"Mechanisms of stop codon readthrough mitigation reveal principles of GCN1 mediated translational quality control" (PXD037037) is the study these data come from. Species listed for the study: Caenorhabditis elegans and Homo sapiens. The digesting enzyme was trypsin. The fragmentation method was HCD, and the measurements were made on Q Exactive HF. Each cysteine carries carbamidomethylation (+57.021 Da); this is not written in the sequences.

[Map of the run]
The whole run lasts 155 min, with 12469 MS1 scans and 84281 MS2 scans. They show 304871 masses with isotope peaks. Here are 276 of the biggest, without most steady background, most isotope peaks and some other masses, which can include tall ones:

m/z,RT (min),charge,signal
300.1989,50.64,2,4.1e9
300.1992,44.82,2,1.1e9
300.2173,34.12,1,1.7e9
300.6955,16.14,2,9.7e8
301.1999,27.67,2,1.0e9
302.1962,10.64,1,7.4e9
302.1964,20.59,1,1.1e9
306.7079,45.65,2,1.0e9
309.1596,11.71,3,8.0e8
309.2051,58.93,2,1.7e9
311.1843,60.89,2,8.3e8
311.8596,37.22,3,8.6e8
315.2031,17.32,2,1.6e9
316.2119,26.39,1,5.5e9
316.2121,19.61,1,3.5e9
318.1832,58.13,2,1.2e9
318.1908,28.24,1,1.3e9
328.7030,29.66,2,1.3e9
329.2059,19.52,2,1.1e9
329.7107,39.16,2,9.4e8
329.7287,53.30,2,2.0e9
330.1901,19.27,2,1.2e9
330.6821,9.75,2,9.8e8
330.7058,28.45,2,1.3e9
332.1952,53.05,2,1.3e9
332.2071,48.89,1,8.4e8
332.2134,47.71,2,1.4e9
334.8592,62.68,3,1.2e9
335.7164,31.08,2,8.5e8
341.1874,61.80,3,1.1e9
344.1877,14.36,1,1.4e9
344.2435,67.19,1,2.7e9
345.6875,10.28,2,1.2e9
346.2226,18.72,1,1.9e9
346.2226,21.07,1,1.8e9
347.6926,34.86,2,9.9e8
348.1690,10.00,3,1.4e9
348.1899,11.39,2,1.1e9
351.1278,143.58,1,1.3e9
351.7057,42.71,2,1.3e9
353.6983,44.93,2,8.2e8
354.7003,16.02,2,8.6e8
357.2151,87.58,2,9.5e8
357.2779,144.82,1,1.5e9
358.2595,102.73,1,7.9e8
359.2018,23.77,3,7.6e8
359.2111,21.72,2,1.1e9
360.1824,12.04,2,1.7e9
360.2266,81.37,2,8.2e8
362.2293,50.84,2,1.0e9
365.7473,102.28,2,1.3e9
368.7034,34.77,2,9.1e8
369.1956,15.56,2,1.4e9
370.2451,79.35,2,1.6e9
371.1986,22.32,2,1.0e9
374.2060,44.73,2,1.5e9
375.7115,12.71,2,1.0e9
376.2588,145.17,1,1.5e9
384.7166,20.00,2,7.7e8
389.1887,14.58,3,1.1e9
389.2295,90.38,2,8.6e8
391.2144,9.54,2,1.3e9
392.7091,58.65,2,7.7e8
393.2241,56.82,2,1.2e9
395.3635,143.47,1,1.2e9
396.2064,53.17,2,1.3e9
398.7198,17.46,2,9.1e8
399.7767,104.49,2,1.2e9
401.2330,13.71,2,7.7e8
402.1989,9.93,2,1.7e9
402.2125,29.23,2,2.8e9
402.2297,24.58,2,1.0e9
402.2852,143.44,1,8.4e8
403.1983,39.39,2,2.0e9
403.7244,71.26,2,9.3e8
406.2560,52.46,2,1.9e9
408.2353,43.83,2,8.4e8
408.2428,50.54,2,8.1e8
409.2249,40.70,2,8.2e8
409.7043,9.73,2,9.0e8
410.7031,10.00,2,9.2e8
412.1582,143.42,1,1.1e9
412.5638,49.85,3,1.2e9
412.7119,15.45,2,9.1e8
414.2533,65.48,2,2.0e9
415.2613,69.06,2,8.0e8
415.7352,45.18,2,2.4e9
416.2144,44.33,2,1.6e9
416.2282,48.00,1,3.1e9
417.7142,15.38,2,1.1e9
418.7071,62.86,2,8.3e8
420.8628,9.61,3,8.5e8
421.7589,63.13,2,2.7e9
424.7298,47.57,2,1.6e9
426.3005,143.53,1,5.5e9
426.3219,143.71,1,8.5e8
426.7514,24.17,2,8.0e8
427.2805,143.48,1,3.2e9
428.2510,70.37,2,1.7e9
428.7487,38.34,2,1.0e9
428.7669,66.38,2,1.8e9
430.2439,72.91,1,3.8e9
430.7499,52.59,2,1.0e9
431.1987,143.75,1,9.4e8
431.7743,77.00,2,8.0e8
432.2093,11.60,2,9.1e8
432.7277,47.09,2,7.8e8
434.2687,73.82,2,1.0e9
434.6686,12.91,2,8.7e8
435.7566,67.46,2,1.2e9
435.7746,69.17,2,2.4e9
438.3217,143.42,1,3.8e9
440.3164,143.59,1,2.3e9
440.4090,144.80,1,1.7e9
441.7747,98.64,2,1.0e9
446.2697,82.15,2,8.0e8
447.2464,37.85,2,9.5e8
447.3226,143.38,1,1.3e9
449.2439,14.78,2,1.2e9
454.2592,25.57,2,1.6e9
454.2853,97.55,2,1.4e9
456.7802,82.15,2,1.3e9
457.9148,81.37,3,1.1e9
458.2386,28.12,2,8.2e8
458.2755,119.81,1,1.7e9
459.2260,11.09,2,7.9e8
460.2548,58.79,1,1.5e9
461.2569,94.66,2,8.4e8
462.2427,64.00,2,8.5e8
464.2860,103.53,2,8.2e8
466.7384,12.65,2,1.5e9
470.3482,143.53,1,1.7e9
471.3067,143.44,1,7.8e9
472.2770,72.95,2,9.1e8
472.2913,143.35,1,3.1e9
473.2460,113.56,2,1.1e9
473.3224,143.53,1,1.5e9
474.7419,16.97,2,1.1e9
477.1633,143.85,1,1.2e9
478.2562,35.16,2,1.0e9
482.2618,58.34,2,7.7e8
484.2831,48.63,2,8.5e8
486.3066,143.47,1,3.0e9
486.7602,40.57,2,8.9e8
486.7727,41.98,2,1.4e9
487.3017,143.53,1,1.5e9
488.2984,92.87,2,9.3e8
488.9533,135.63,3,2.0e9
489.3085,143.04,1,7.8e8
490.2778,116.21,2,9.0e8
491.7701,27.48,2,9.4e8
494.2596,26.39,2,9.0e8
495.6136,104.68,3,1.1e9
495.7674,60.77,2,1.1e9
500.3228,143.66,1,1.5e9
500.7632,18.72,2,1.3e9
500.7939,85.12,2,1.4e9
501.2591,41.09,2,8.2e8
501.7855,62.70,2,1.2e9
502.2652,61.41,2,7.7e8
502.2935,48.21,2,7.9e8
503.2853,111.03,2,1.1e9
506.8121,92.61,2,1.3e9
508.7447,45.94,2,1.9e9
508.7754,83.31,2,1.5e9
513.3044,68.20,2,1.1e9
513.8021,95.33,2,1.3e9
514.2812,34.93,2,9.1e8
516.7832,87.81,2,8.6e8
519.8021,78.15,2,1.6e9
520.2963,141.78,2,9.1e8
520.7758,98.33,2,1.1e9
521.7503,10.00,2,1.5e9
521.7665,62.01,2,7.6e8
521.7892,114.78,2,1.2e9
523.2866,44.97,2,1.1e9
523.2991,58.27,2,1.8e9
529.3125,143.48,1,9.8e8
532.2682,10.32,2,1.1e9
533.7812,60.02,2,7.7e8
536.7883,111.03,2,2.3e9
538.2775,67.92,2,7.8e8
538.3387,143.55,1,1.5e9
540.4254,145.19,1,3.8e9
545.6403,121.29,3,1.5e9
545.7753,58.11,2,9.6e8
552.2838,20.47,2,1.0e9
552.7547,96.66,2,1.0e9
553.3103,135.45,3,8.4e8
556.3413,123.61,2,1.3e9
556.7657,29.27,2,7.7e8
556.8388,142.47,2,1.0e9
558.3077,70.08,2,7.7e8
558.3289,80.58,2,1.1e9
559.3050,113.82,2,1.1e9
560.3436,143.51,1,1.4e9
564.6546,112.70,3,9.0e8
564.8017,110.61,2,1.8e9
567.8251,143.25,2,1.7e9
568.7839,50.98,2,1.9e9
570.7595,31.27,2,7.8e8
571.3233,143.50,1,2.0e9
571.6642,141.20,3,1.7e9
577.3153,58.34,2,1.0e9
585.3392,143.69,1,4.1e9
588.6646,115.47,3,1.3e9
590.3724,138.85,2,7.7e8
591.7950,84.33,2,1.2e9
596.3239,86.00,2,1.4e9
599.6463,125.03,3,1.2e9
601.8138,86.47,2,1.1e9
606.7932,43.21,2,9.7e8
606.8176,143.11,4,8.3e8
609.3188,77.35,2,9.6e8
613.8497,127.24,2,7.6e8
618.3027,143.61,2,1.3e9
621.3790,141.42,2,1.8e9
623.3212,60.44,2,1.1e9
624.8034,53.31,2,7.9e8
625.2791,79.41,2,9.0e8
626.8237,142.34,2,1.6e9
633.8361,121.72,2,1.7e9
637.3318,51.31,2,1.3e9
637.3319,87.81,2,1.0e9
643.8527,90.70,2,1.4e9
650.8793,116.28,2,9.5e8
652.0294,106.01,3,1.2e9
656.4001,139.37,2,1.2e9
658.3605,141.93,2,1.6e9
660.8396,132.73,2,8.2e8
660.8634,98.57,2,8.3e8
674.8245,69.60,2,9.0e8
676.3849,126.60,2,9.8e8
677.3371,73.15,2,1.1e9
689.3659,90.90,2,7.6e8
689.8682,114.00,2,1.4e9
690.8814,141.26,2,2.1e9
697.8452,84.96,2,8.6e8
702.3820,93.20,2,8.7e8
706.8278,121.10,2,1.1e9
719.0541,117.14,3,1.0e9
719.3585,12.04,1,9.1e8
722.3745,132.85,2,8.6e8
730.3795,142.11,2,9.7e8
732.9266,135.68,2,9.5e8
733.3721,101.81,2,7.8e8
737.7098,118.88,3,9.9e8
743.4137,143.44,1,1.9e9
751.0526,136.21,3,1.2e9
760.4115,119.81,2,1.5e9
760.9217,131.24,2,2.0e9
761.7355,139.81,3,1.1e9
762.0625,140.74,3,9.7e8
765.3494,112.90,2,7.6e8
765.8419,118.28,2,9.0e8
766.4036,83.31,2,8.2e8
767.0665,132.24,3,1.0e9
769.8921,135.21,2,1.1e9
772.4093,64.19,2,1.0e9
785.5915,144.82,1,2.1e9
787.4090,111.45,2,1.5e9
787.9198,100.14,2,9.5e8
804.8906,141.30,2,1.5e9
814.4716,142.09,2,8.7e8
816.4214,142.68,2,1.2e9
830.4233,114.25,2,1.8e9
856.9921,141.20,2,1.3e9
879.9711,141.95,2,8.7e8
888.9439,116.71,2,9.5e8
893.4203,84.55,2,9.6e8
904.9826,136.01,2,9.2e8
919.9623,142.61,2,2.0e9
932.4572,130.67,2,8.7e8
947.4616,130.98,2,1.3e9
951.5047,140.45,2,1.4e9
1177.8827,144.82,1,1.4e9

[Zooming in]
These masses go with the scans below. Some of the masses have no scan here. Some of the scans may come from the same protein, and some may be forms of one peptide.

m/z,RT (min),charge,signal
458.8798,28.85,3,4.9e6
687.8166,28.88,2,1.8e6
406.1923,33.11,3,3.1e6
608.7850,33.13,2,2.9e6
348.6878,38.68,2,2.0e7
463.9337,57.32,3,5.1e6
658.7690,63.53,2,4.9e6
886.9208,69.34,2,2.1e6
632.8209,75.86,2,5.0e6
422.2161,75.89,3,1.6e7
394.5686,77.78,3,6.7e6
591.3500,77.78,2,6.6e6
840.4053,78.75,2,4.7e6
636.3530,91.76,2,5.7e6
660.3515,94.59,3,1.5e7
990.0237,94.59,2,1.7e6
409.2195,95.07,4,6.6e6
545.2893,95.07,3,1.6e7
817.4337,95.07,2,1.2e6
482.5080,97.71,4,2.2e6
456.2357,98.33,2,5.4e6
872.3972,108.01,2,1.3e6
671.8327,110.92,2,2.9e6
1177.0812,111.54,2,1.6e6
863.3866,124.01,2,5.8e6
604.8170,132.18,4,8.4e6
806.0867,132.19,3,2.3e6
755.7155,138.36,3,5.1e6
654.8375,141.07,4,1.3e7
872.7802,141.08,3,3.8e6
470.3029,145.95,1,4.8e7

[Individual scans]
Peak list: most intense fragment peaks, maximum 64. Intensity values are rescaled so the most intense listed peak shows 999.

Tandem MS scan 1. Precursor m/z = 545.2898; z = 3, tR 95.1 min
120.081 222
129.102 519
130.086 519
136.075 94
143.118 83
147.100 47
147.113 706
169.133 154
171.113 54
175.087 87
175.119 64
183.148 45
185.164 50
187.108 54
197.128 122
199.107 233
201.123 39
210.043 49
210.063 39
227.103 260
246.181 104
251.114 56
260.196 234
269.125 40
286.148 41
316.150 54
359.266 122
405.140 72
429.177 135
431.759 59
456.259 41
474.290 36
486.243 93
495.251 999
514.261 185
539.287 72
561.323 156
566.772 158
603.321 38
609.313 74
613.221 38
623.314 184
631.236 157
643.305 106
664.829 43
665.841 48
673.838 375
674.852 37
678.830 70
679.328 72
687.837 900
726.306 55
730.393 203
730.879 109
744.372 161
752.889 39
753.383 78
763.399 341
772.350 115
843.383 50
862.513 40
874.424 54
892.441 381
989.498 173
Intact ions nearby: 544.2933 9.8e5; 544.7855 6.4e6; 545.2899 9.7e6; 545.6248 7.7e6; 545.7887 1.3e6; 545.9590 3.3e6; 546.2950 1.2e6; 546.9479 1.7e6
What it could be:
  ERIDEEFGRIELK: secure
Peak annotations: imm F at 120.081, y1-H2O at 129.102, y1-NH3 at 130.086, y1 at 147.113, y2 at 260.196, b2-NH3 at 269.125, b2 at 286.148, y7++ at 431.759, GRIE internal at 456.259, b4 at 514.261, p-H2O+++ at 539.287, b9++ at 566.772, y10-H2O++ at 609.313, b10++ at 623.314, b5 at 643.305, y11-H2O++ at 665.841, y11++ at 674.852, b11-H2O++ at 678.830, b11-NH3++ at 679.328, b11++ at 687.837, b12++ at 744.372, b6 at 772.350, y7 at 862.513

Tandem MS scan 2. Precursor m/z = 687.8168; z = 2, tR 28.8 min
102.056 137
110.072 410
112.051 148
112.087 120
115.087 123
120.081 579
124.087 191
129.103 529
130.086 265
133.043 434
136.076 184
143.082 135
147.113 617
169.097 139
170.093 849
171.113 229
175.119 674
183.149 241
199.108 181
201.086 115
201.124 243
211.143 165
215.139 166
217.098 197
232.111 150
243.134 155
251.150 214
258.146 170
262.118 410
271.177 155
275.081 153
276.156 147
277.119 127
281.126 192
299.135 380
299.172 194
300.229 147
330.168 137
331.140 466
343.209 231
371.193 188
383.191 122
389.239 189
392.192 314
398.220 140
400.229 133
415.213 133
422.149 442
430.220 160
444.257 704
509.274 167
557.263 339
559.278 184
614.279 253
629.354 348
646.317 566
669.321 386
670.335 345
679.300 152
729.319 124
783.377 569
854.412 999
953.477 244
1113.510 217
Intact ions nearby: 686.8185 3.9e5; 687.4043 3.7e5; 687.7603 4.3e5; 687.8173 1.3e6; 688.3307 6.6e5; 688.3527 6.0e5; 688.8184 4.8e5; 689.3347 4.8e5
What it could be:
  FNCVAHSDTPAR: secure
Peak annotations: imm H at 110.072, imm R-NH3 at 112.087, imm F at 120.081, imm C(cam) at 133.043, PA internal at 169.097, VA internal at 171.113, y1 at 175.119, TP internal at 199.108, b2 at 262.118, NC internal at 275.081, y3 at 343.209, y7-H2O++ at 383.191, y7++ at 392.192, b3 at 422.149, y4 at 444.257, y10++ at 557.263, y5 at 559.278, y11++ at 614.279, y6 at 646.317, p-NH3++ at 679.300, b6 at 729.319, y7 at 783.377, y8 at 854.412, y9 at 953.477, y10 at 1113.510

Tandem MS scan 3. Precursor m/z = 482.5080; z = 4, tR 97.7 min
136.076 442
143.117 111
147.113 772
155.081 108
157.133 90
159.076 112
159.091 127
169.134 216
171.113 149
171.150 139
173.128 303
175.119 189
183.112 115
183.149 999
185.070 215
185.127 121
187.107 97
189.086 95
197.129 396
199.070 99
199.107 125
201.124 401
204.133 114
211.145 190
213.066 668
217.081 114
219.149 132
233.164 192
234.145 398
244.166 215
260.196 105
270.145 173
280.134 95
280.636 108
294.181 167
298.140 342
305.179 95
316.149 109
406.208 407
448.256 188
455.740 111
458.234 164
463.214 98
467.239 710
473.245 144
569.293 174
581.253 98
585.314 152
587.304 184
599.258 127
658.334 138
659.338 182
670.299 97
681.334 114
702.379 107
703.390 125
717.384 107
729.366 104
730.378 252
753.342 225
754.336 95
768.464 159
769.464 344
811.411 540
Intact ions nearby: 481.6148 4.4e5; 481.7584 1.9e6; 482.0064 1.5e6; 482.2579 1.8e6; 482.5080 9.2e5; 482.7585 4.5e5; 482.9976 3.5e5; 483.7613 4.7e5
What it could be:
  KIEESLDTVVPEHGPFK picked at isotope +2: probable
Peak annotations: y1 at 147.113, y2 at 294.181, SLD-H2O internal at 298.140, SLD internal at 316.149, y7++ at 406.208, y4 at 448.256, y8++ at 455.740, b5-H2O at 569.293, y5 at 585.314, b5 at 587.304, b13-H2O++ at 730.378, y7 at 811.411

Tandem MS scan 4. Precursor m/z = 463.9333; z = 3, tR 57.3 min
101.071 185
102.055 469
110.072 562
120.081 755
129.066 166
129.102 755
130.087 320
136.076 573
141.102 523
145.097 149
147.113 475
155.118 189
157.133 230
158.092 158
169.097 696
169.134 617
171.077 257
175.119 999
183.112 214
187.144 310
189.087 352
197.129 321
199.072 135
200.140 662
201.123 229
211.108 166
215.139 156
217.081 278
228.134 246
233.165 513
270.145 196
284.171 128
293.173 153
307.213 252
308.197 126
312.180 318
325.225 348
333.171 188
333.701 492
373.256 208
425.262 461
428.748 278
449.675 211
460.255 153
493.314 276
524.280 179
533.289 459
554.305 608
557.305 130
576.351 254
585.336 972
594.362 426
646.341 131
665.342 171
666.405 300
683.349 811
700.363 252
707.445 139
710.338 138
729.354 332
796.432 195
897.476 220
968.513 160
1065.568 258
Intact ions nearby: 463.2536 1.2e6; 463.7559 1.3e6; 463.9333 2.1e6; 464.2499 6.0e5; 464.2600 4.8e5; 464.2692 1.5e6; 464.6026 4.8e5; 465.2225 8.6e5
What it could be:
  KPVPATLEELHR: secure
Peak annotations: imm E at 102.055, imm H at 110.072, y1-NH3 at 158.092, y1 at 175.119, PAT internal at 270.145, b3-H2O at 307.213, b3-NH3 at 308.197, y2 at 312.180, b3 at 325.225, y5-H2O++ at 333.171, y3 at 425.262, b5 at 493.314, y9-H2O++ at 524.280, y9++ at 533.289, y4 at 554.305, b6-H2O at 576.351, b6 at 594.362, y5-H2O at 665.342, y5 at 683.349, b7 at 707.445, y6 at 796.432, y7 at 897.476, y8 at 968.513, y9 at 1065.568

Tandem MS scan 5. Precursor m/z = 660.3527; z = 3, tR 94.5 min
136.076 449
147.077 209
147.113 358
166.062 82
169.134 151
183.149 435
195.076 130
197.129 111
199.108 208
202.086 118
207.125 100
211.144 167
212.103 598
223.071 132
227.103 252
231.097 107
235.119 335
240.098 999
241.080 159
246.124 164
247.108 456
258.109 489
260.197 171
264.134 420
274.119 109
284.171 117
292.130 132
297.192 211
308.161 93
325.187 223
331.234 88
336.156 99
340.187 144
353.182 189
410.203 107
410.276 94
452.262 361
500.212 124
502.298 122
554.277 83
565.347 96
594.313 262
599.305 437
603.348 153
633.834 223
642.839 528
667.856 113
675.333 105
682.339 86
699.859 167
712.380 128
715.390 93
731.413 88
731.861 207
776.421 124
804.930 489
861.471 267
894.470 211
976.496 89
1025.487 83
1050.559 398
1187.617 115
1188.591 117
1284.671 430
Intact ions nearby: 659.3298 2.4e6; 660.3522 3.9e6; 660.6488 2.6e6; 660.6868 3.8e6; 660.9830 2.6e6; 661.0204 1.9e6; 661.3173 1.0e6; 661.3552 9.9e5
What it could be:
  EQLGGPLPHGVYQTGNALK: secure
Peak annotations: imm Y at 136.076, y1 at 147.113, PL-CO internal at 183.149, PH-CO internal at 207.125, PL internal at 211.144, GGP internal at 212.103, PH internal at 235.119, b2-H2O at 240.098, b2-NH3 at 241.080, b2 at 258.109, y2 at 260.197, LGGP internal at 325.187, y3 at 331.234, b3-H2O at 353.182, b4-H2O at 410.203, y5 at 502.298, y11++ at 594.313, y6 at 603.348, y12-H2O++ at 633.834, y12++ at 642.839, y7 at 731.413, y15++ at 776.421, y16++ at 804.930, y17++ at 861.471, y8 at 894.470, y10 at 1050.559, y11 at 1187.617, y12 at 1284.671
Probable co-eluting peptide: QYPEPIEM[+15.9949]TYM[+15.9949]LPAHK, 3+, precursor 660.65. Ions: y2 at 284.171, b2 at 292.130, y4 at 452.262, y5 at 565.347, y6 at 712.380, y8 at 976.496

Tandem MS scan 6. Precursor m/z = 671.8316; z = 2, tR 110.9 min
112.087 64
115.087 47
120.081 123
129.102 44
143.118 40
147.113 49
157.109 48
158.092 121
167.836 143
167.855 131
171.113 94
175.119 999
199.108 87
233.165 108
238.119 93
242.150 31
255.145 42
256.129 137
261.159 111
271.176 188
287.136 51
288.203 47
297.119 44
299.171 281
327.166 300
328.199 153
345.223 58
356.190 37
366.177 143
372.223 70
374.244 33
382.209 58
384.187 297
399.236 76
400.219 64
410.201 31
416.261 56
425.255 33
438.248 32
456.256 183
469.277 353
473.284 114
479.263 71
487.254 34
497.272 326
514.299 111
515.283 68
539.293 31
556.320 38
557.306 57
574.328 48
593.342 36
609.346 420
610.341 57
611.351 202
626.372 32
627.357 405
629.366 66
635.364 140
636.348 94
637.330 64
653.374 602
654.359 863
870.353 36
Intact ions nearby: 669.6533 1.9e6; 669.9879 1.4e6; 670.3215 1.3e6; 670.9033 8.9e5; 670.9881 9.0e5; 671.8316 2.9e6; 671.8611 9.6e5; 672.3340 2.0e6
What it could be:
  LFLVMSTSSDDK: uncertain
Peak annotations: imm F at 120.081, y1-H2O at 129.102, y1 at 147.113, a2 at 233.165, b2 at 261.159, b3 at 374.244, y8 at 870.353

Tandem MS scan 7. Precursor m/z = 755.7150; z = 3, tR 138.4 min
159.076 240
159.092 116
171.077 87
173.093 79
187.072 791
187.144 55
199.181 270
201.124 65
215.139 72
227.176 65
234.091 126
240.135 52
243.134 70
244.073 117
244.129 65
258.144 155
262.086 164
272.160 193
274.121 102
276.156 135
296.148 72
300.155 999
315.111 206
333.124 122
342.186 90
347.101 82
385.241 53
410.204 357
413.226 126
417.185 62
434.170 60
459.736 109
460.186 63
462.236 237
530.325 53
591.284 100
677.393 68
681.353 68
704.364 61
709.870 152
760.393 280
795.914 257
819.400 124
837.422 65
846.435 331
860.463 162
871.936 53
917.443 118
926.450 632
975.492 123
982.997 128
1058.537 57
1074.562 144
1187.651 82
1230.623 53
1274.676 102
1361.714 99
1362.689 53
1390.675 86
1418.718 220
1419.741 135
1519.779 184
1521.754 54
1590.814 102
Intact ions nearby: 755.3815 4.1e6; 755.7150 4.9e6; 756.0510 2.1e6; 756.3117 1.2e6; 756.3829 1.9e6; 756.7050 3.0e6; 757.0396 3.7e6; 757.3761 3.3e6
What it could be:
  GELICTATGSSLVDRLEWEK picked at isotope +1: secure
Peak annotations: a2 at 159.076, imm W at 159.092, TA internal at 173.093, b2 at 187.072, LI-CO internal at 199.181, SL internal at 201.124, EL-CO internal at 215.139, LI internal at 227.176, CT-CO internal at 234.091, EL internal at 243.134, CT-H2O internal at 244.073, y2-H2O at 258.144, CT internal at 262.086, a3 at 272.160, IC internal at 274.121, y2 at 276.156, y4++ at 296.148, b3 at 300.155, CTA-H2O internal at 315.111, CTA internal at 333.124, CTAT internal at 434.170, y3 at 462.236, y4 at 591.284, y11++ at 681.353, y5 at 704.364, y12++ at 709.870, y13++ at 760.393, y14++ at 795.914, b16++ at 837.422, y15++ at 846.435, y6 at 860.463, y16-H2O++ at 917.443, y16++ at 926.450, y7 at 975.492, y17++ at 982.997, y8 at 1074.562, y9 at 1187.651, y10 at 1274.676, y11 at 1361.714, y12 at 1418.718, y13 at 1519.779, y14 at 1590.814

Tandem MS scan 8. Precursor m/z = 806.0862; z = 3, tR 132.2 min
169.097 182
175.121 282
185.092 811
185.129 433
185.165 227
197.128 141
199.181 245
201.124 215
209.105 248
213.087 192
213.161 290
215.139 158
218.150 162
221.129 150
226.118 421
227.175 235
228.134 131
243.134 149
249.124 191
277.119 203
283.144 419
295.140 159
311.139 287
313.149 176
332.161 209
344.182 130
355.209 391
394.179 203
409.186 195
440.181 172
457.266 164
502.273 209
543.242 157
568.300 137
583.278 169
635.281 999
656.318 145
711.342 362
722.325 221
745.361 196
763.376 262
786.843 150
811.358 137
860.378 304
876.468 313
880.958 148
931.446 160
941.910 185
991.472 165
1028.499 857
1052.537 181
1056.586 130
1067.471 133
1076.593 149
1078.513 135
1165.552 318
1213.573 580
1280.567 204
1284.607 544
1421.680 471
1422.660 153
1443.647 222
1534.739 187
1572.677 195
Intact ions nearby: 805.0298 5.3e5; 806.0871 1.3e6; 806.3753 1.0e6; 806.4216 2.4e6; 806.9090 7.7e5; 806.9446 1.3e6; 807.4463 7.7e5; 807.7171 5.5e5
What it could be:
  SPQTEIILLHAGQPWNEFHAK: secure
Peak annotations: b2 at 185.092, y2-NH3 at 201.124, y2 at 218.150, b3-H2O at 295.140, b3 at 313.149, TEI internal at 344.182, y3 at 355.209, TEII internal at 457.266, y4 at 502.273, b5 at 543.242, b6 at 656.318, y12++ at 711.342, y6 at 745.361, y15++ at 880.958, y7 at 931.446, y8 at 1028.499, y18++ at 1052.537, y10 at 1213.573, y11 at 1284.607, y12 at 1421.680, y13 at 1534.739

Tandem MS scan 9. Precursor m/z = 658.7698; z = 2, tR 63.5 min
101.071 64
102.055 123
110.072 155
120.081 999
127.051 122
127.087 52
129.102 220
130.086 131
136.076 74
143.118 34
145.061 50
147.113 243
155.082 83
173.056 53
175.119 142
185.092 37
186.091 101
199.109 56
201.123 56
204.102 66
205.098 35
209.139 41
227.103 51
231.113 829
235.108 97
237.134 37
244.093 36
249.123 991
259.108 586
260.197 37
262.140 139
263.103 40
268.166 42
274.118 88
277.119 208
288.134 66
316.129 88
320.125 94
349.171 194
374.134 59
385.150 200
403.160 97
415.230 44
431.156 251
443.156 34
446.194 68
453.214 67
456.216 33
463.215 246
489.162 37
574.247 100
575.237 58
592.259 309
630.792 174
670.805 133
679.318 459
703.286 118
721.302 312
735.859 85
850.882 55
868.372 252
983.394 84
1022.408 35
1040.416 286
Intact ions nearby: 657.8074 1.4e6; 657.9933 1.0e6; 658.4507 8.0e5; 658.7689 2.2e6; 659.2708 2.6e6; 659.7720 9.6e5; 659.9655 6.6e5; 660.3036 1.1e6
What it could be:
  EFGDFEENSDK: secure
Peak annotations: a1 at 102.055, imm F at 120.081, y1-H2O at 129.102, y1-NH3 at 130.086, GD-CO internal at 145.061, y1 at 147.113, GD internal at 173.056, FG internal at 205.098, DF-CO internal at 235.108, EN internal at 244.093, a2 at 249.123, b2-H2O at 259.108, y2 at 262.140, DF internal at 263.103, b2 at 277.119, b3-H2O at 316.129, FGD internal at 320.125, y3 at 349.171, b4-H2O at 431.156, y4 at 463.215, y5-H2O at 574.247, y5-NH3 at 575.237, y5 at 592.259, y6-H2O at 703.286, y6 at 721.302, y7 at 868.372, y8 at 983.394, y9-H2O at 1022.408, y9 at 1040.416

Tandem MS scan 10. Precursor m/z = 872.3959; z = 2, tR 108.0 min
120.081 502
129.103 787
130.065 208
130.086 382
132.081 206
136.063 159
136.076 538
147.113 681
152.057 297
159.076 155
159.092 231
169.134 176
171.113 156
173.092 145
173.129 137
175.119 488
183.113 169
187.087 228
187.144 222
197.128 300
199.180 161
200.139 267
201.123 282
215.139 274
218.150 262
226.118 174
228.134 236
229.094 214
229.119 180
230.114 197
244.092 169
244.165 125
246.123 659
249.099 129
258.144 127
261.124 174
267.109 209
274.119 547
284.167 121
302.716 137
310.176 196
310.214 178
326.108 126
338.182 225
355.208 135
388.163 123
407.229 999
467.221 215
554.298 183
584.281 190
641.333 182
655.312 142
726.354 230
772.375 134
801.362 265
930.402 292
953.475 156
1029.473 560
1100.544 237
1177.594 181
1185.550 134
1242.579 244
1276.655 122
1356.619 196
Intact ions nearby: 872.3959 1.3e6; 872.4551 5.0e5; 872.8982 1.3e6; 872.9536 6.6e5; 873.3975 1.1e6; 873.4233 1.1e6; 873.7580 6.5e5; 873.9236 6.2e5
What it could be:
  SWNNGGVVECSFPYK: secure
Peak annotations: imm F at 120.081, y1-H2O at 129.103, y1-NH3 at 130.086, imm Y at 136.076, y1 at 147.113, imm W at 159.092, VE-CO internal at 201.123, NN internal at 229.094, VE internal at 229.119, a2 at 246.123, PY internal at 261.124, b2 at 274.119, y2 at 310.176, b3 at 388.163, y3 at 407.229, y4 at 554.298, y10-H2O++ at 584.281, y5 at 641.333, y6 at 801.362, y7 at 930.402, y8 at 1029.473, y10 at 1185.550, y11 at 1242.579, y12 at 1356.619

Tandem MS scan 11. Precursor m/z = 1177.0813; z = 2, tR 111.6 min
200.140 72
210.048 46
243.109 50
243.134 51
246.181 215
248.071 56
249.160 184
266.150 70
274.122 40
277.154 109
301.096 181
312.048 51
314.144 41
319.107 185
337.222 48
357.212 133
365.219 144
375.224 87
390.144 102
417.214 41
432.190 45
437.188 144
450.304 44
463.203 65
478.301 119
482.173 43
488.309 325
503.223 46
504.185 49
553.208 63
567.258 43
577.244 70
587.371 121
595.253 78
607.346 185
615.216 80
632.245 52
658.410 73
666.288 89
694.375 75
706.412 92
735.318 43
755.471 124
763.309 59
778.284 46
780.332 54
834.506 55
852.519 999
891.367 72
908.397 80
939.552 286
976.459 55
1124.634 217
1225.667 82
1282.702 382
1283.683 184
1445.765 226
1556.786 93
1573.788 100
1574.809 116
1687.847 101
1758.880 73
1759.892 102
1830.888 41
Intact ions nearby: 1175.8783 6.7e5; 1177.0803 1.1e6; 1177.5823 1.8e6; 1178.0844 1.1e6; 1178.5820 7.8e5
What it could be:
  YICSAANQYGTGQSPPAVLEVK: secure
Peak annotations: NQ internal at 243.109, LE internal at 243.134, y2 at 246.181, CS internal at 248.071, a2 at 249.160, PPA internal at 266.150, IC internal at 274.122, b2 at 277.154, CSA-H2O internal at 301.096, ANQ internal at 314.144, CSA internal at 319.107, y3-H2O at 357.212, PPAV internal at 365.219, y3 at 375.224, CSAA internal at 390.144, ICSA internal at 432.190, b3 at 437.188, PPAVL internal at 478.301, y4 at 488.309, a5 at 567.258, b5-H2O at 577.244, y5 at 587.371, b5 at 595.253, PPAVLE internal at 607.346, y6 at 658.410, b6 at 666.288, y7 at 755.471, b7-NH3 at 763.309, b7 at 780.332, y8-H2O at 834.506, y8 at 852.519, b8-NH3 at 891.367, b8 at 908.397, y9 at 939.552, y11 at 1124.634, y12 at 1225.667, y13 at 1282.702, y14 at 1445.765, y15-NH3 at 1556.786, y16 at 1687.847, y17 at 1758.880, y17 isotope at 1759.892

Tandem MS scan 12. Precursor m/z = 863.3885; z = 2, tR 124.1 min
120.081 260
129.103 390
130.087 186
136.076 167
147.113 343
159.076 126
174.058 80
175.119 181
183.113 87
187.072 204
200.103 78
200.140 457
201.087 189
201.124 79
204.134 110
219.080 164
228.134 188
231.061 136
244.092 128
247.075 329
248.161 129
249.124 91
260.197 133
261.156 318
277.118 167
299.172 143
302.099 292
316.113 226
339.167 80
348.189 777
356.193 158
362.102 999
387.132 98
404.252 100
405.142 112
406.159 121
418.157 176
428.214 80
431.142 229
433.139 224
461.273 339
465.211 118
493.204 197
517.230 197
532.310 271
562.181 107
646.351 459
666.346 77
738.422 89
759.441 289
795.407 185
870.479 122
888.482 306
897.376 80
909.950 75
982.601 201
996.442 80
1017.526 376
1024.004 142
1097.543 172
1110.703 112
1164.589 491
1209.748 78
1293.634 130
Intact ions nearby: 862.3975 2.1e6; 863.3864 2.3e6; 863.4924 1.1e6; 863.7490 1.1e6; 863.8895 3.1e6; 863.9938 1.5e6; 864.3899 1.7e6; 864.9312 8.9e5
What it could be:
  MDDAEFEEINALSGGK: secure
Peak annotations: imm F at 120.081, y1-H2O at 129.103, y1-NH3 at 130.087, y1 at 147.113, DA-CO internal at 159.076, LS-H2O internal at 183.113, DA internal at 187.072, IN-CO internal at 200.140, AE internal at 201.087, LS internal at 201.124, y2 at 204.134, a2 at 219.080, IN internal at 228.134, DD internal at 231.061, b2 at 247.075, EF-CO internal at 249.124, y3 at 261.156, EF internal at 277.118, INA internal at 299.172, DDA internal at 302.099, DAE internal at 316.113, y4 at 348.189, b3 at 362.102, a4 at 405.142, EFE internal at 406.159, EINA internal at 428.214, DDAE internal at 431.142, b4 at 433.139, y5 at 461.273, y6 at 532.310, b5 at 562.181, y7 at 646.351, y8 at 759.441, y9 at 888.482, y10 at 1017.526, y11 at 1164.589, y12 at 1293.634

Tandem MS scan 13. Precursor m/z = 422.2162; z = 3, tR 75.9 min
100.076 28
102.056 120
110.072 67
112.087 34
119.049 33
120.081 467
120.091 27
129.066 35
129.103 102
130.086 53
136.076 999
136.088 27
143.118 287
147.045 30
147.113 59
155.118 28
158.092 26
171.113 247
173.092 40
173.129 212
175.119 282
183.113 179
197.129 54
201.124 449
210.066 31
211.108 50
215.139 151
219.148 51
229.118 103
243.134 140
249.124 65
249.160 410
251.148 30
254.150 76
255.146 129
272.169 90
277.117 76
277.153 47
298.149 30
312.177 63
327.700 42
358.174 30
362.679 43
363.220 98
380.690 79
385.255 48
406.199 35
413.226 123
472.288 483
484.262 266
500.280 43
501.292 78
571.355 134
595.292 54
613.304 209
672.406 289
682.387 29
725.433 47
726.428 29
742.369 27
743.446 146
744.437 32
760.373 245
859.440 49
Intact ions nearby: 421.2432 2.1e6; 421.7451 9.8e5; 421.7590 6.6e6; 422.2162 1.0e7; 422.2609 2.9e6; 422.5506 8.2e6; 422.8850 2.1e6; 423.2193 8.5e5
What it could be:
  YIEVFEATHR: secure
Peak annotations: imm E at 102.056, imm H at 110.072, imm R-NH3 at 112.087, imm F at 120.081, imm Y at 136.076, y1-NH3 at 158.092, AT internal at 173.092, y1 at 175.119, EV-CO internal at 201.124, EV-H2O internal at 211.108, IE-CO internal at 215.139, EV internal at 229.118, IE internal at 243.134, FE-CO internal at 249.124, a2 at 249.160, FE internal at 277.117, b2 at 277.153, y5-H2O++ at 298.149, y2 at 312.177, y6++ at 380.690, b3 at 406.199, y3 at 413.226, y4 at 484.262, y5-H2O at 595.292, y5 at 613.304, y6-H2O at 742.369, y6 at 760.373, y7 at 859.440
Probable co-eluting peptide: VATVSLPR, 2+, precursor 421.76. Ions: b2 at 171.113, y2 at 272.169, y3 at 385.255, y4 at 472.288, y5 at 571.355, y6 at 672.406

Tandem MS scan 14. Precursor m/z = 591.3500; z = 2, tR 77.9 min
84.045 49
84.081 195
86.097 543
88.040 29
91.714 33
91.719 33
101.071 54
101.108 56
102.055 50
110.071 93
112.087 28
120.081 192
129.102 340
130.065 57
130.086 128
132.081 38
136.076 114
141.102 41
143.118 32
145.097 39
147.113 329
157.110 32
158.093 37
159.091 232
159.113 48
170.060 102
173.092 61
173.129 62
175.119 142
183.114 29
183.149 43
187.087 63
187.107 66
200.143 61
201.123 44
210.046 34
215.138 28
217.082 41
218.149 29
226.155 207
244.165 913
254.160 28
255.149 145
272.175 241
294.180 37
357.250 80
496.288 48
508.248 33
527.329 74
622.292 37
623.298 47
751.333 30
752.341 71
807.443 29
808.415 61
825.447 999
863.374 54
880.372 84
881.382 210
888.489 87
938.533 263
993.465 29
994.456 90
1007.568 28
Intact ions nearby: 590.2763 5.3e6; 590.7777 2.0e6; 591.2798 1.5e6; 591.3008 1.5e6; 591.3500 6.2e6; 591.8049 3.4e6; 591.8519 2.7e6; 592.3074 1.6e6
What it could be:
  RPELITDIPK: secure
Peak annotations: imm E-H2O at 84.045, imm K-NH3 at 84.081, imm L/I at 86.097, imm D at 88.040, imm K at 101.108, imm E at 102.055, imm R-NH3 at 112.087, y1-H2O at 129.102, y1-NH3 at 130.086, y1 at 147.113, IT internal at 215.138, TD internal at 217.082, y2-H2O at 226.155, y2 at 244.165, b2 at 254.160, y3 at 357.250, b4 at 496.288, b7-H2O at 807.443, b7-NH3 at 808.415, b7 at 825.447, b8 at 938.533, y9-H2O at 1007.568

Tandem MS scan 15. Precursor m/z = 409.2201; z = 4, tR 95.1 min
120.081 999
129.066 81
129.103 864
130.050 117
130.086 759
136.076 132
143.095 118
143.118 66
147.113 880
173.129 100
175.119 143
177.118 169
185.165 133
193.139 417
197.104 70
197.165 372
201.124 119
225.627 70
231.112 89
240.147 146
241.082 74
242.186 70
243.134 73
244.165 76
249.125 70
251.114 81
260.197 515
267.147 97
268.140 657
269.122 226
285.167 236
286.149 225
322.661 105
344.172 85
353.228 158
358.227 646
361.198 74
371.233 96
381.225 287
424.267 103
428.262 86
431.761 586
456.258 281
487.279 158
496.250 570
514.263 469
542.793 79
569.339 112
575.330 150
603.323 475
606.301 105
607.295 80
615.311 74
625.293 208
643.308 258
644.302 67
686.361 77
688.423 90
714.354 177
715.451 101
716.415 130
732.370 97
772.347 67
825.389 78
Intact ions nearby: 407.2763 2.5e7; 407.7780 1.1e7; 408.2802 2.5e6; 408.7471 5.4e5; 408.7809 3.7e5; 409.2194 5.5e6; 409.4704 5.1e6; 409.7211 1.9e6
Same neutral mass as scan 1, in a different charge state and at about the same time. The peaks in common include scan 1's b2, b4, b5, b6, y1, y2 and y7++.
What it could be:
  ERIDEEFGRIELK: secure
Peak annotations: imm F at 120.081, y1-H2O at 129.103, y1-NH3 at 130.086, y1 at 147.113, y2-H2O at 242.186, IE internal at 243.134, b4-NH3++ at 249.125, y2 at 260.197, b2-H2O at 268.140, b2-NH3 at 269.122, b2 at 286.149, y6++ at 358.227, FGR internal at 361.198, b3-H2O at 381.225, y7++ at 431.761, GRIE internal at 456.258, y8-H2O++ at 487.279, b4-H2O at 496.250, b4 at 514.263, a5 at 615.311, b5-H2O at 625.293, b5 at 643.308, y6 at 715.451, b6 at 772.347

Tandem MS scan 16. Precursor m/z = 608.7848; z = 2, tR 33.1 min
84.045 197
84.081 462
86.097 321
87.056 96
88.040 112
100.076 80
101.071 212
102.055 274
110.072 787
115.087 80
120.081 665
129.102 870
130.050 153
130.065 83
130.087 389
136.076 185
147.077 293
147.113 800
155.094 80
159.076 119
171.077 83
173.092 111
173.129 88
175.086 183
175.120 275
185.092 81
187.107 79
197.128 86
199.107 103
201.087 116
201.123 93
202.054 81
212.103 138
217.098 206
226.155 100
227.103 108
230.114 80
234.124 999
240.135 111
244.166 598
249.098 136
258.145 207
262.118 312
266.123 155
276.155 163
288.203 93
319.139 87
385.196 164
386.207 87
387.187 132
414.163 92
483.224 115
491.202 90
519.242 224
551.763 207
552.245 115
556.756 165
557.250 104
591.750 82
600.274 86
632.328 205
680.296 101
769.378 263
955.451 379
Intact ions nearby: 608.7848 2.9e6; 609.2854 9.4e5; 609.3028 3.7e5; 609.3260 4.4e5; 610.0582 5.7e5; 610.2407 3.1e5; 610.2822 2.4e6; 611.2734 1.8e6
What it could be:
  NFGEHLDQEK: secure
Peak annotations: imm E-H2O at 84.045, imm K-NH3 at 84.081, imm L/I at 86.097, a1 at 87.056, imm D at 88.040, imm Q at 101.071, imm E at 102.055, imm H at 110.072, imm F at 120.081, y1-H2O at 129.102, y1-NH3 at 130.087, y1 at 147.113, a2 at 234.124, y2-H2O at 258.145, b2 at 262.118, y2 at 276.155, b3 at 319.139, y6++ at 385.196, y3-H2O at 386.207, y3-NH3 at 387.187, y4 at 519.242, y9++ at 551.763, p-NH3++ at 600.274, y5 at 632.328, y6 at 769.378, y8 at 955.451

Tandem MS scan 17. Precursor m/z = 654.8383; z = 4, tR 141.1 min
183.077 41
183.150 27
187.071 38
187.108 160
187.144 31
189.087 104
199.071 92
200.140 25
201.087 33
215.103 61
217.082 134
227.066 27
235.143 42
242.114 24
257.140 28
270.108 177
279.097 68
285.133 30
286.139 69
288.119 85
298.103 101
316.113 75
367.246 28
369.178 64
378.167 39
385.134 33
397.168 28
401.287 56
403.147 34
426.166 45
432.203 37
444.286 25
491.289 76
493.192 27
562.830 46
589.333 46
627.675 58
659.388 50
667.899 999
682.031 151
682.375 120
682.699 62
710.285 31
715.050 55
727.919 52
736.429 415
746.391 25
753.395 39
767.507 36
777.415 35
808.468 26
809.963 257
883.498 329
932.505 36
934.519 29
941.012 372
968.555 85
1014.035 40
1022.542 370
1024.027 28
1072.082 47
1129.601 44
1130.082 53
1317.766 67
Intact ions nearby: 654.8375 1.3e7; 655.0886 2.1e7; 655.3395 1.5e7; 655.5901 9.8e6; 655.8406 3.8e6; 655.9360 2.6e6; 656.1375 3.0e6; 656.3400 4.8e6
What it could be:
  ASEADVYDFFHPIRPNQVELLR: secure
Peak annotations: EA-H2O internal at 183.077, AD internal at 187.071, DV-CO internal at 187.108, SE-CO internal at 189.087, SE-H2O internal at 199.071, EA internal at 201.087, DV internal at 215.103, SE internal at 217.082, FH-CO internal at 257.140, b3-H2O at 270.108, YD internal at 279.097, FH internal at 285.133, ADV internal at 286.139, b3 at 288.119, EAD-H2O internal at 298.103, EAD internal at 316.113, PIR internal at 367.246, DVY internal at 378.167, y3 at 401.287, SEAD internal at 403.147, YDF internal at 426.166, FFH internal at 432.203, y12+++ at 491.289, DVYD internal at 493.192, y9++ at 562.830, y14+++ at 589.333, y15+++ at 627.675, y11-NH3++ at 659.388, y11++ at 667.899, y16+++ at 682.031, y17+++ at 715.050, y12-NH3++ at 727.919, y12++ at 736.429, y18+++ at 753.395, y13++ at 809.963, y14++ at 883.498, y15-NH3++ at 932.505, y15++ at 941.012, y8 at 968.555, y16-NH3++ at 1014.035, y16++ at 1022.542, y17++ at 1072.082, y11-NH3 at 1317.766

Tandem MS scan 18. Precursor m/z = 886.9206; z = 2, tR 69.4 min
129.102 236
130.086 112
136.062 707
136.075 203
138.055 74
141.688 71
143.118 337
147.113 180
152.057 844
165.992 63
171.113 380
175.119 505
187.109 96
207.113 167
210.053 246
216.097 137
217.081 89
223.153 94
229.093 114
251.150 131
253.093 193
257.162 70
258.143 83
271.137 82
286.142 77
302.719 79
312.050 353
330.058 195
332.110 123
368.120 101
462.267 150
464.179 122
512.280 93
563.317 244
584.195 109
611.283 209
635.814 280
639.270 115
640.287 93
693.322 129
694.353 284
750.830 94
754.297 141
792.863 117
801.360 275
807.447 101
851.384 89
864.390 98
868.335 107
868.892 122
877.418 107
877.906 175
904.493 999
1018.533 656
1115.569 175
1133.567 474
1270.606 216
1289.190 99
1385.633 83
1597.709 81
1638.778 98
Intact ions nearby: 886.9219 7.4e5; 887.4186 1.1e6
What it could be:
  AVTDDHDNPIMTSTVR picked at isotope +1: secure
Peak annotations: a2 at 143.118, b2 at 171.113, y1 at 175.119, TD internal at 217.081, DH internal at 253.093, y2-NH3 at 257.162, TDD internal at 332.110, DDH internal at 368.120, y4 at 462.267, y5 at 563.317, y11++ at 635.814, b6 at 639.270, y12++ at 693.322, y6 at 694.353, y13++ at 750.830, b7 at 754.297, y14-NH3++ at 792.863, y14++ at 801.360, y7 at 807.447, b8 at 868.335, p-H2O++ at 877.418, p-NH3++ at 877.906, y8 at 904.493, y9 at 1018.533, y10-H2O at 1115.569, y10 at 1133.567, y11 at 1270.606, y12 at 1385.633, b15 at 1597.709

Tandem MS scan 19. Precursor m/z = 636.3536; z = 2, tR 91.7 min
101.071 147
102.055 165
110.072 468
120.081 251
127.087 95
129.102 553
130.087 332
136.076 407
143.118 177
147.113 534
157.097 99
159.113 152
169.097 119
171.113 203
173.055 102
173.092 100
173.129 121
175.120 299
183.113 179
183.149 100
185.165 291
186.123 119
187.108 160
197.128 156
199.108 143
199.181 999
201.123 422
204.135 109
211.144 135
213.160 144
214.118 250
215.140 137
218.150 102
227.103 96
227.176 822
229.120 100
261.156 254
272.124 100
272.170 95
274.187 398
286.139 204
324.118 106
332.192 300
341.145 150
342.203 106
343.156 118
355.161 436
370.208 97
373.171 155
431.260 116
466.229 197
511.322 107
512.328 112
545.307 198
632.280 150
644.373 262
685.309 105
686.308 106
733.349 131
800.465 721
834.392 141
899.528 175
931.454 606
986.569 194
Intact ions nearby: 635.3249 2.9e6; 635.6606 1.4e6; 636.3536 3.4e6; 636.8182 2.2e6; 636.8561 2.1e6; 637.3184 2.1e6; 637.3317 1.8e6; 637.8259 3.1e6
What it could be:
  GDISVGVVNVAGGK: secure
Peak annotations: y1-H2O at 129.102, y1-NH3 at 130.087, y1 at 147.113, b2 at 173.055, y2-H2O at 186.123, y2-NH3 at 187.108, y2 at 204.135, y3 at 261.156, b3 at 286.139, y4 at 332.192, b4-H2O at 355.161, GVVN internal at 370.208, b4 at 373.171, y5 at 431.260, y6 at 545.307, y7 at 644.373, y9 at 800.465, y10 at 899.528, y11 at 986.569

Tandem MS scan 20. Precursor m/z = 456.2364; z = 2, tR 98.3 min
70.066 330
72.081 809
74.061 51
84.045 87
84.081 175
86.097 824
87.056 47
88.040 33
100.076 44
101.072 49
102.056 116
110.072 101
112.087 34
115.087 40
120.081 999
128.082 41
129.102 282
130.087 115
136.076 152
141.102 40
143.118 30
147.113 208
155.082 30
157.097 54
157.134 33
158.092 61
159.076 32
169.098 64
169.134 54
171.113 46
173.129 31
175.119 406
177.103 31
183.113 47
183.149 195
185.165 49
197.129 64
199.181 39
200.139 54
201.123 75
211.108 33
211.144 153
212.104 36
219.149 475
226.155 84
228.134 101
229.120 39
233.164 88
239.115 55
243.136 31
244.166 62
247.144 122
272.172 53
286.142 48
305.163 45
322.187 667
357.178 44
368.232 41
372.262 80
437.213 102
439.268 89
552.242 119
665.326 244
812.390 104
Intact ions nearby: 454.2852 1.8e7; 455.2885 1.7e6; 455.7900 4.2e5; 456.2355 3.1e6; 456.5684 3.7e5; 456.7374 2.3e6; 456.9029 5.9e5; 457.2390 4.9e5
What it could be:
  VFIDDFR: secure
Peak annotations: imm V at 72.081, imm L/I at 86.097, imm D at 88.040, imm R-NH3 at 112.087, imm F at 120.081, y1-NH3 at 158.092, y1 at 175.119, ID-CO internal at 201.123, a2 at 219.149, ID internal at 229.120, b2 at 247.144, y2-NH3 at 305.163, y2 at 322.187, y3 at 437.213, y4 at 552.242, y5 at 665.326, y6 at 812.390

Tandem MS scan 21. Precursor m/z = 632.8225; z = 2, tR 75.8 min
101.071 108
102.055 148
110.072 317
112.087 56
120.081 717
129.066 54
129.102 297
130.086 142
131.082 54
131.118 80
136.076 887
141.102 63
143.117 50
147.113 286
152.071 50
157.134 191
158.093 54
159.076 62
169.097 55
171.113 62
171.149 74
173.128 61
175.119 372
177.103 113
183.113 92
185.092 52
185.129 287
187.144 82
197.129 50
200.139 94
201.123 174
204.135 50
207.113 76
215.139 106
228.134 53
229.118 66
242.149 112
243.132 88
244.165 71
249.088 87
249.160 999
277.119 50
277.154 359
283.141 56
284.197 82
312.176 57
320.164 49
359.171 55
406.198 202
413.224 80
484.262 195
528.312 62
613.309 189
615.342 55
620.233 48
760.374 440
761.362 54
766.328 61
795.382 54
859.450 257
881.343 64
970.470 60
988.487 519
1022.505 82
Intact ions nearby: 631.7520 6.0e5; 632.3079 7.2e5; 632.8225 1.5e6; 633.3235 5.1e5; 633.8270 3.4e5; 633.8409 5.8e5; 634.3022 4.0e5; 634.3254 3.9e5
Same neutral mass as scan 13, in a different charge state and at about the same time. Shared peaks include scan 13's b3, y1, y2, y3, y4, y5, y6 and y7.
What it could be:
  YIEVFEATHR: secure
Peak annotations: imm E at 102.055, imm H at 110.072, imm R-NH3 at 112.087, imm F at 120.081, imm Y at 136.076, y1-NH3 at 158.093, y1 at 175.119, EV-CO internal at 201.123, IE-CO internal at 215.139, EV internal at 229.118, IE internal at 243.132, a2 at 249.160, FE internal at 277.119, b2 at 277.154, y2 at 312.176, b3 at 406.198, y3 at 413.224, y4 at 484.262, y5 at 613.309, y6 at 760.374, y7 at 859.450, y8-H2O at 970.470, y8 at 988.487

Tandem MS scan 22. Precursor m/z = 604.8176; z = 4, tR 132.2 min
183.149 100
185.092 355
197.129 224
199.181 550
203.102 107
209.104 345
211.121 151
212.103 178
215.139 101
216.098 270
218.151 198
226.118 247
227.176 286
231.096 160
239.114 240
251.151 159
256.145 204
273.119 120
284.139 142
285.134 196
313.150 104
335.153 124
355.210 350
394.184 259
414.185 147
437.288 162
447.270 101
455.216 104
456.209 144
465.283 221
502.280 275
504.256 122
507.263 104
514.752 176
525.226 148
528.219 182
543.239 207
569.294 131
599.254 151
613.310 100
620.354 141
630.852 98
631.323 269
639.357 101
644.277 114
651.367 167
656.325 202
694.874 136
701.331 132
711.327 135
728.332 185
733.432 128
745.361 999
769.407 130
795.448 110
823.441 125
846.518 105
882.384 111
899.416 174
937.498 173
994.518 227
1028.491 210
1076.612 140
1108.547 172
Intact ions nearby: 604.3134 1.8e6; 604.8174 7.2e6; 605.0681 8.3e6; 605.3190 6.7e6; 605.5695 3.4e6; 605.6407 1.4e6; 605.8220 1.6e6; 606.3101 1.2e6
The same neutral mass as scan 8, in a different charge state and at about the same time. The peaks in common include that scan's b5, b6, y2, y3, y4, y6, y8 and y12++.
What it could be:
  SPQTEIILLHAGQPWNEFHAK: secure
Peak annotations: b2 at 185.092, y2 at 218.151, b3 at 313.150, y3 at 355.210, HAGQ internal at 394.184, PQTE internal at 456.209, y4 at 502.280, y8++ at 514.752, b5-H2O at 525.226, NEFH internal at 528.219, b5 at 543.239, PQTEI internal at 569.294, y5-H2O at 613.310, b12++ at 630.852, y5 at 631.323, b6 at 656.325, b13++ at 694.874, y12++ at 711.327, y6-NH3 at 728.332, y6 at 745.361, b7 at 769.407, y16++ at 937.498, y8 at 1028.491

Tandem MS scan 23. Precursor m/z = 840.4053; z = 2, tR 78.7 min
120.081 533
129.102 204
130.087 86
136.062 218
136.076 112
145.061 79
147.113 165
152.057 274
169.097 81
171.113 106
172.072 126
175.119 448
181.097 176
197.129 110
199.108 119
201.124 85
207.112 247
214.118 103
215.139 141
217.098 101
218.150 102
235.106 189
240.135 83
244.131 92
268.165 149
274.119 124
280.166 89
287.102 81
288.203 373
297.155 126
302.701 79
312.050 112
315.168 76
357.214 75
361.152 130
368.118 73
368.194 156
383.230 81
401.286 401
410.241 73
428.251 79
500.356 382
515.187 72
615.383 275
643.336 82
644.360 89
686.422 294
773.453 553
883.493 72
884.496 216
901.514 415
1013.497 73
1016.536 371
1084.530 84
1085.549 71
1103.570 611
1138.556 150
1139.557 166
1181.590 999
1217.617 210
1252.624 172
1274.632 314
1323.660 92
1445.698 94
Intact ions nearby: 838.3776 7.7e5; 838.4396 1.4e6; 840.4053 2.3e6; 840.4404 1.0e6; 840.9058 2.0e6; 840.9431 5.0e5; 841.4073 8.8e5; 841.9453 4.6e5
What it could be:
  FSGNGNSDQSADVILR: secure
Peak annotations: imm F at 120.081, SG internal at 145.061, GN internal at 172.072, y1 at 175.119, a2 at 207.112, b2-H2O at 217.098, b2 at 235.106, b3-H2O at 274.119, y2 at 288.203, y3 at 401.286, y4 at 500.356, y5 at 615.383, y6 at 686.422, y7 at 773.453, y8-H2O at 883.493, y8 at 901.514, y9 at 1016.536, y10-H2O at 1085.549, y10 at 1103.570, y11 at 1217.617, y12 at 1274.632, y14 at 1445.698

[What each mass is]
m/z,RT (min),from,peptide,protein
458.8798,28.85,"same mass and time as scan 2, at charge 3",FNCVAHSDTPAR,unc-52
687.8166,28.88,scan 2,FNCVAHSDTPAR,unc-52
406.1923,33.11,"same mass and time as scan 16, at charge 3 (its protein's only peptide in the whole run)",NFGEHLDQEK,pab-2 (rests on one peptide)
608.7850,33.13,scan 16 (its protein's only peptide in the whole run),NFGEHLDQEK,pab-2 (rests on one peptide)
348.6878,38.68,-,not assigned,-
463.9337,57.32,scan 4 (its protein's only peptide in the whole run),KPVPATLEELHR,sfxn-2 (rests on one peptide)
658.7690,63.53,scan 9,EFGDFEENSDK,ATP synthase subunit s-like protein (Q9N3G1)
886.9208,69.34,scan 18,AVTDDHDNPIMTSTVR picked at isotope +1,ATP synthase subunit s-like protein (Q9N3G1)
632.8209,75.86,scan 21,YIEVFEATHR,hrpf-1
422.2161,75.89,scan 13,YIEVFEATHR,hrpf-1
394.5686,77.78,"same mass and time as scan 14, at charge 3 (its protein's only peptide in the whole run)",RPELITDIPK,immp-2 (rests on one peptide)
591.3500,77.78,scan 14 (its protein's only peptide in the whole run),RPELITDIPK,immp-2 (rests on one peptide)
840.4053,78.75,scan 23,FSGNGNSDQSADVILR,unc-52
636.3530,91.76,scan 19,GDISVGVVNVAGGK,nsph-3.2
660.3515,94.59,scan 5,EQLGGPLPHGVYQTGNALK,unc-52
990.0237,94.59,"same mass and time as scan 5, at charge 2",EQLGGPLPHGVYQTGNALK,unc-52
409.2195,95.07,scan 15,ERIDEEFGRIELK,F45G2.8
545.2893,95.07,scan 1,ERIDEEFGRIELK,F45G2.8
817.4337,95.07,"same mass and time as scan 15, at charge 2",ERIDEEFGRIELK,F45G2.8
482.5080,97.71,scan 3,KIEESLDTVVPEHGPFK picked at isotope +2,fecl-1
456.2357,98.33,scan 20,VFIDDFR,Papain family cysteine protease (Q23030)
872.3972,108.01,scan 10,SWNNGGVVECSFPYK,nsph-3.2
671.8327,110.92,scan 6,LFLVMSTSSDDK (uncertain),"ATP synthase subunit s-like protein (Q9N3G1), if the peptide is right"
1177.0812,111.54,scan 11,YICSAANQYGTGQSPPAVLEVK,unc-52
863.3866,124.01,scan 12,MDDAEFEEINALSGGK,ATP synthase subunit s-like protein (Q9N3G1)
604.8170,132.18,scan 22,SPQTEIILLHAGQPWNEFHAK,fecl-1
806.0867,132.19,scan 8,SPQTEIILLHAGQPWNEFHAK,fecl-1
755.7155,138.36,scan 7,GELICTATGSSLVDRLEWEK picked at isotope +1,unc-52
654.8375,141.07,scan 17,ASEADVYDFFHPIRPNQVELLR,hrpf-1
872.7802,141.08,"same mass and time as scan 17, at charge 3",ASEADVYDFFHPIRPNQVELLR,hrpf-1
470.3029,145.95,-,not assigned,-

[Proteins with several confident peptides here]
- Scans 2, 5, 7, 11 and 23: 5 peptides of Basement membrane proteoglycan (unc-52, Q06561). These scans cover residues 815-830, 1262-1280, 1292-1313, 1812-1823 and 2095-2114 of its 3375 residues.
- Scans 3, 8 and 22: 2 peptides of FErroChelatase-Like (fecl-1, G5EBW5). These scans cover residues 27-47 and 103-119 of its 374 residues.
- Scans 9, 12 and 18: 3 peptides of ATP synthase subunit s-like protein (CELE_Y53G8AR.8, Q9N3G1). These scans cover residues 335-350, 356-371 and 439-449 of its 455 residues. Scan 6 may belong here too.
- Scans 10 and 19: 2 peptides of Nematode Specific Peptide family (nsph-3.2, Q17633). These scans cover residues 49-63 and 310-323 of its 371 residues.
- Scans 13, 17 and 21: 2 peptides of RRM domain-containing protein (hrpf-1, Q9BIB7). These scans cover residues 192-201 and 482-503 of its 549 residues.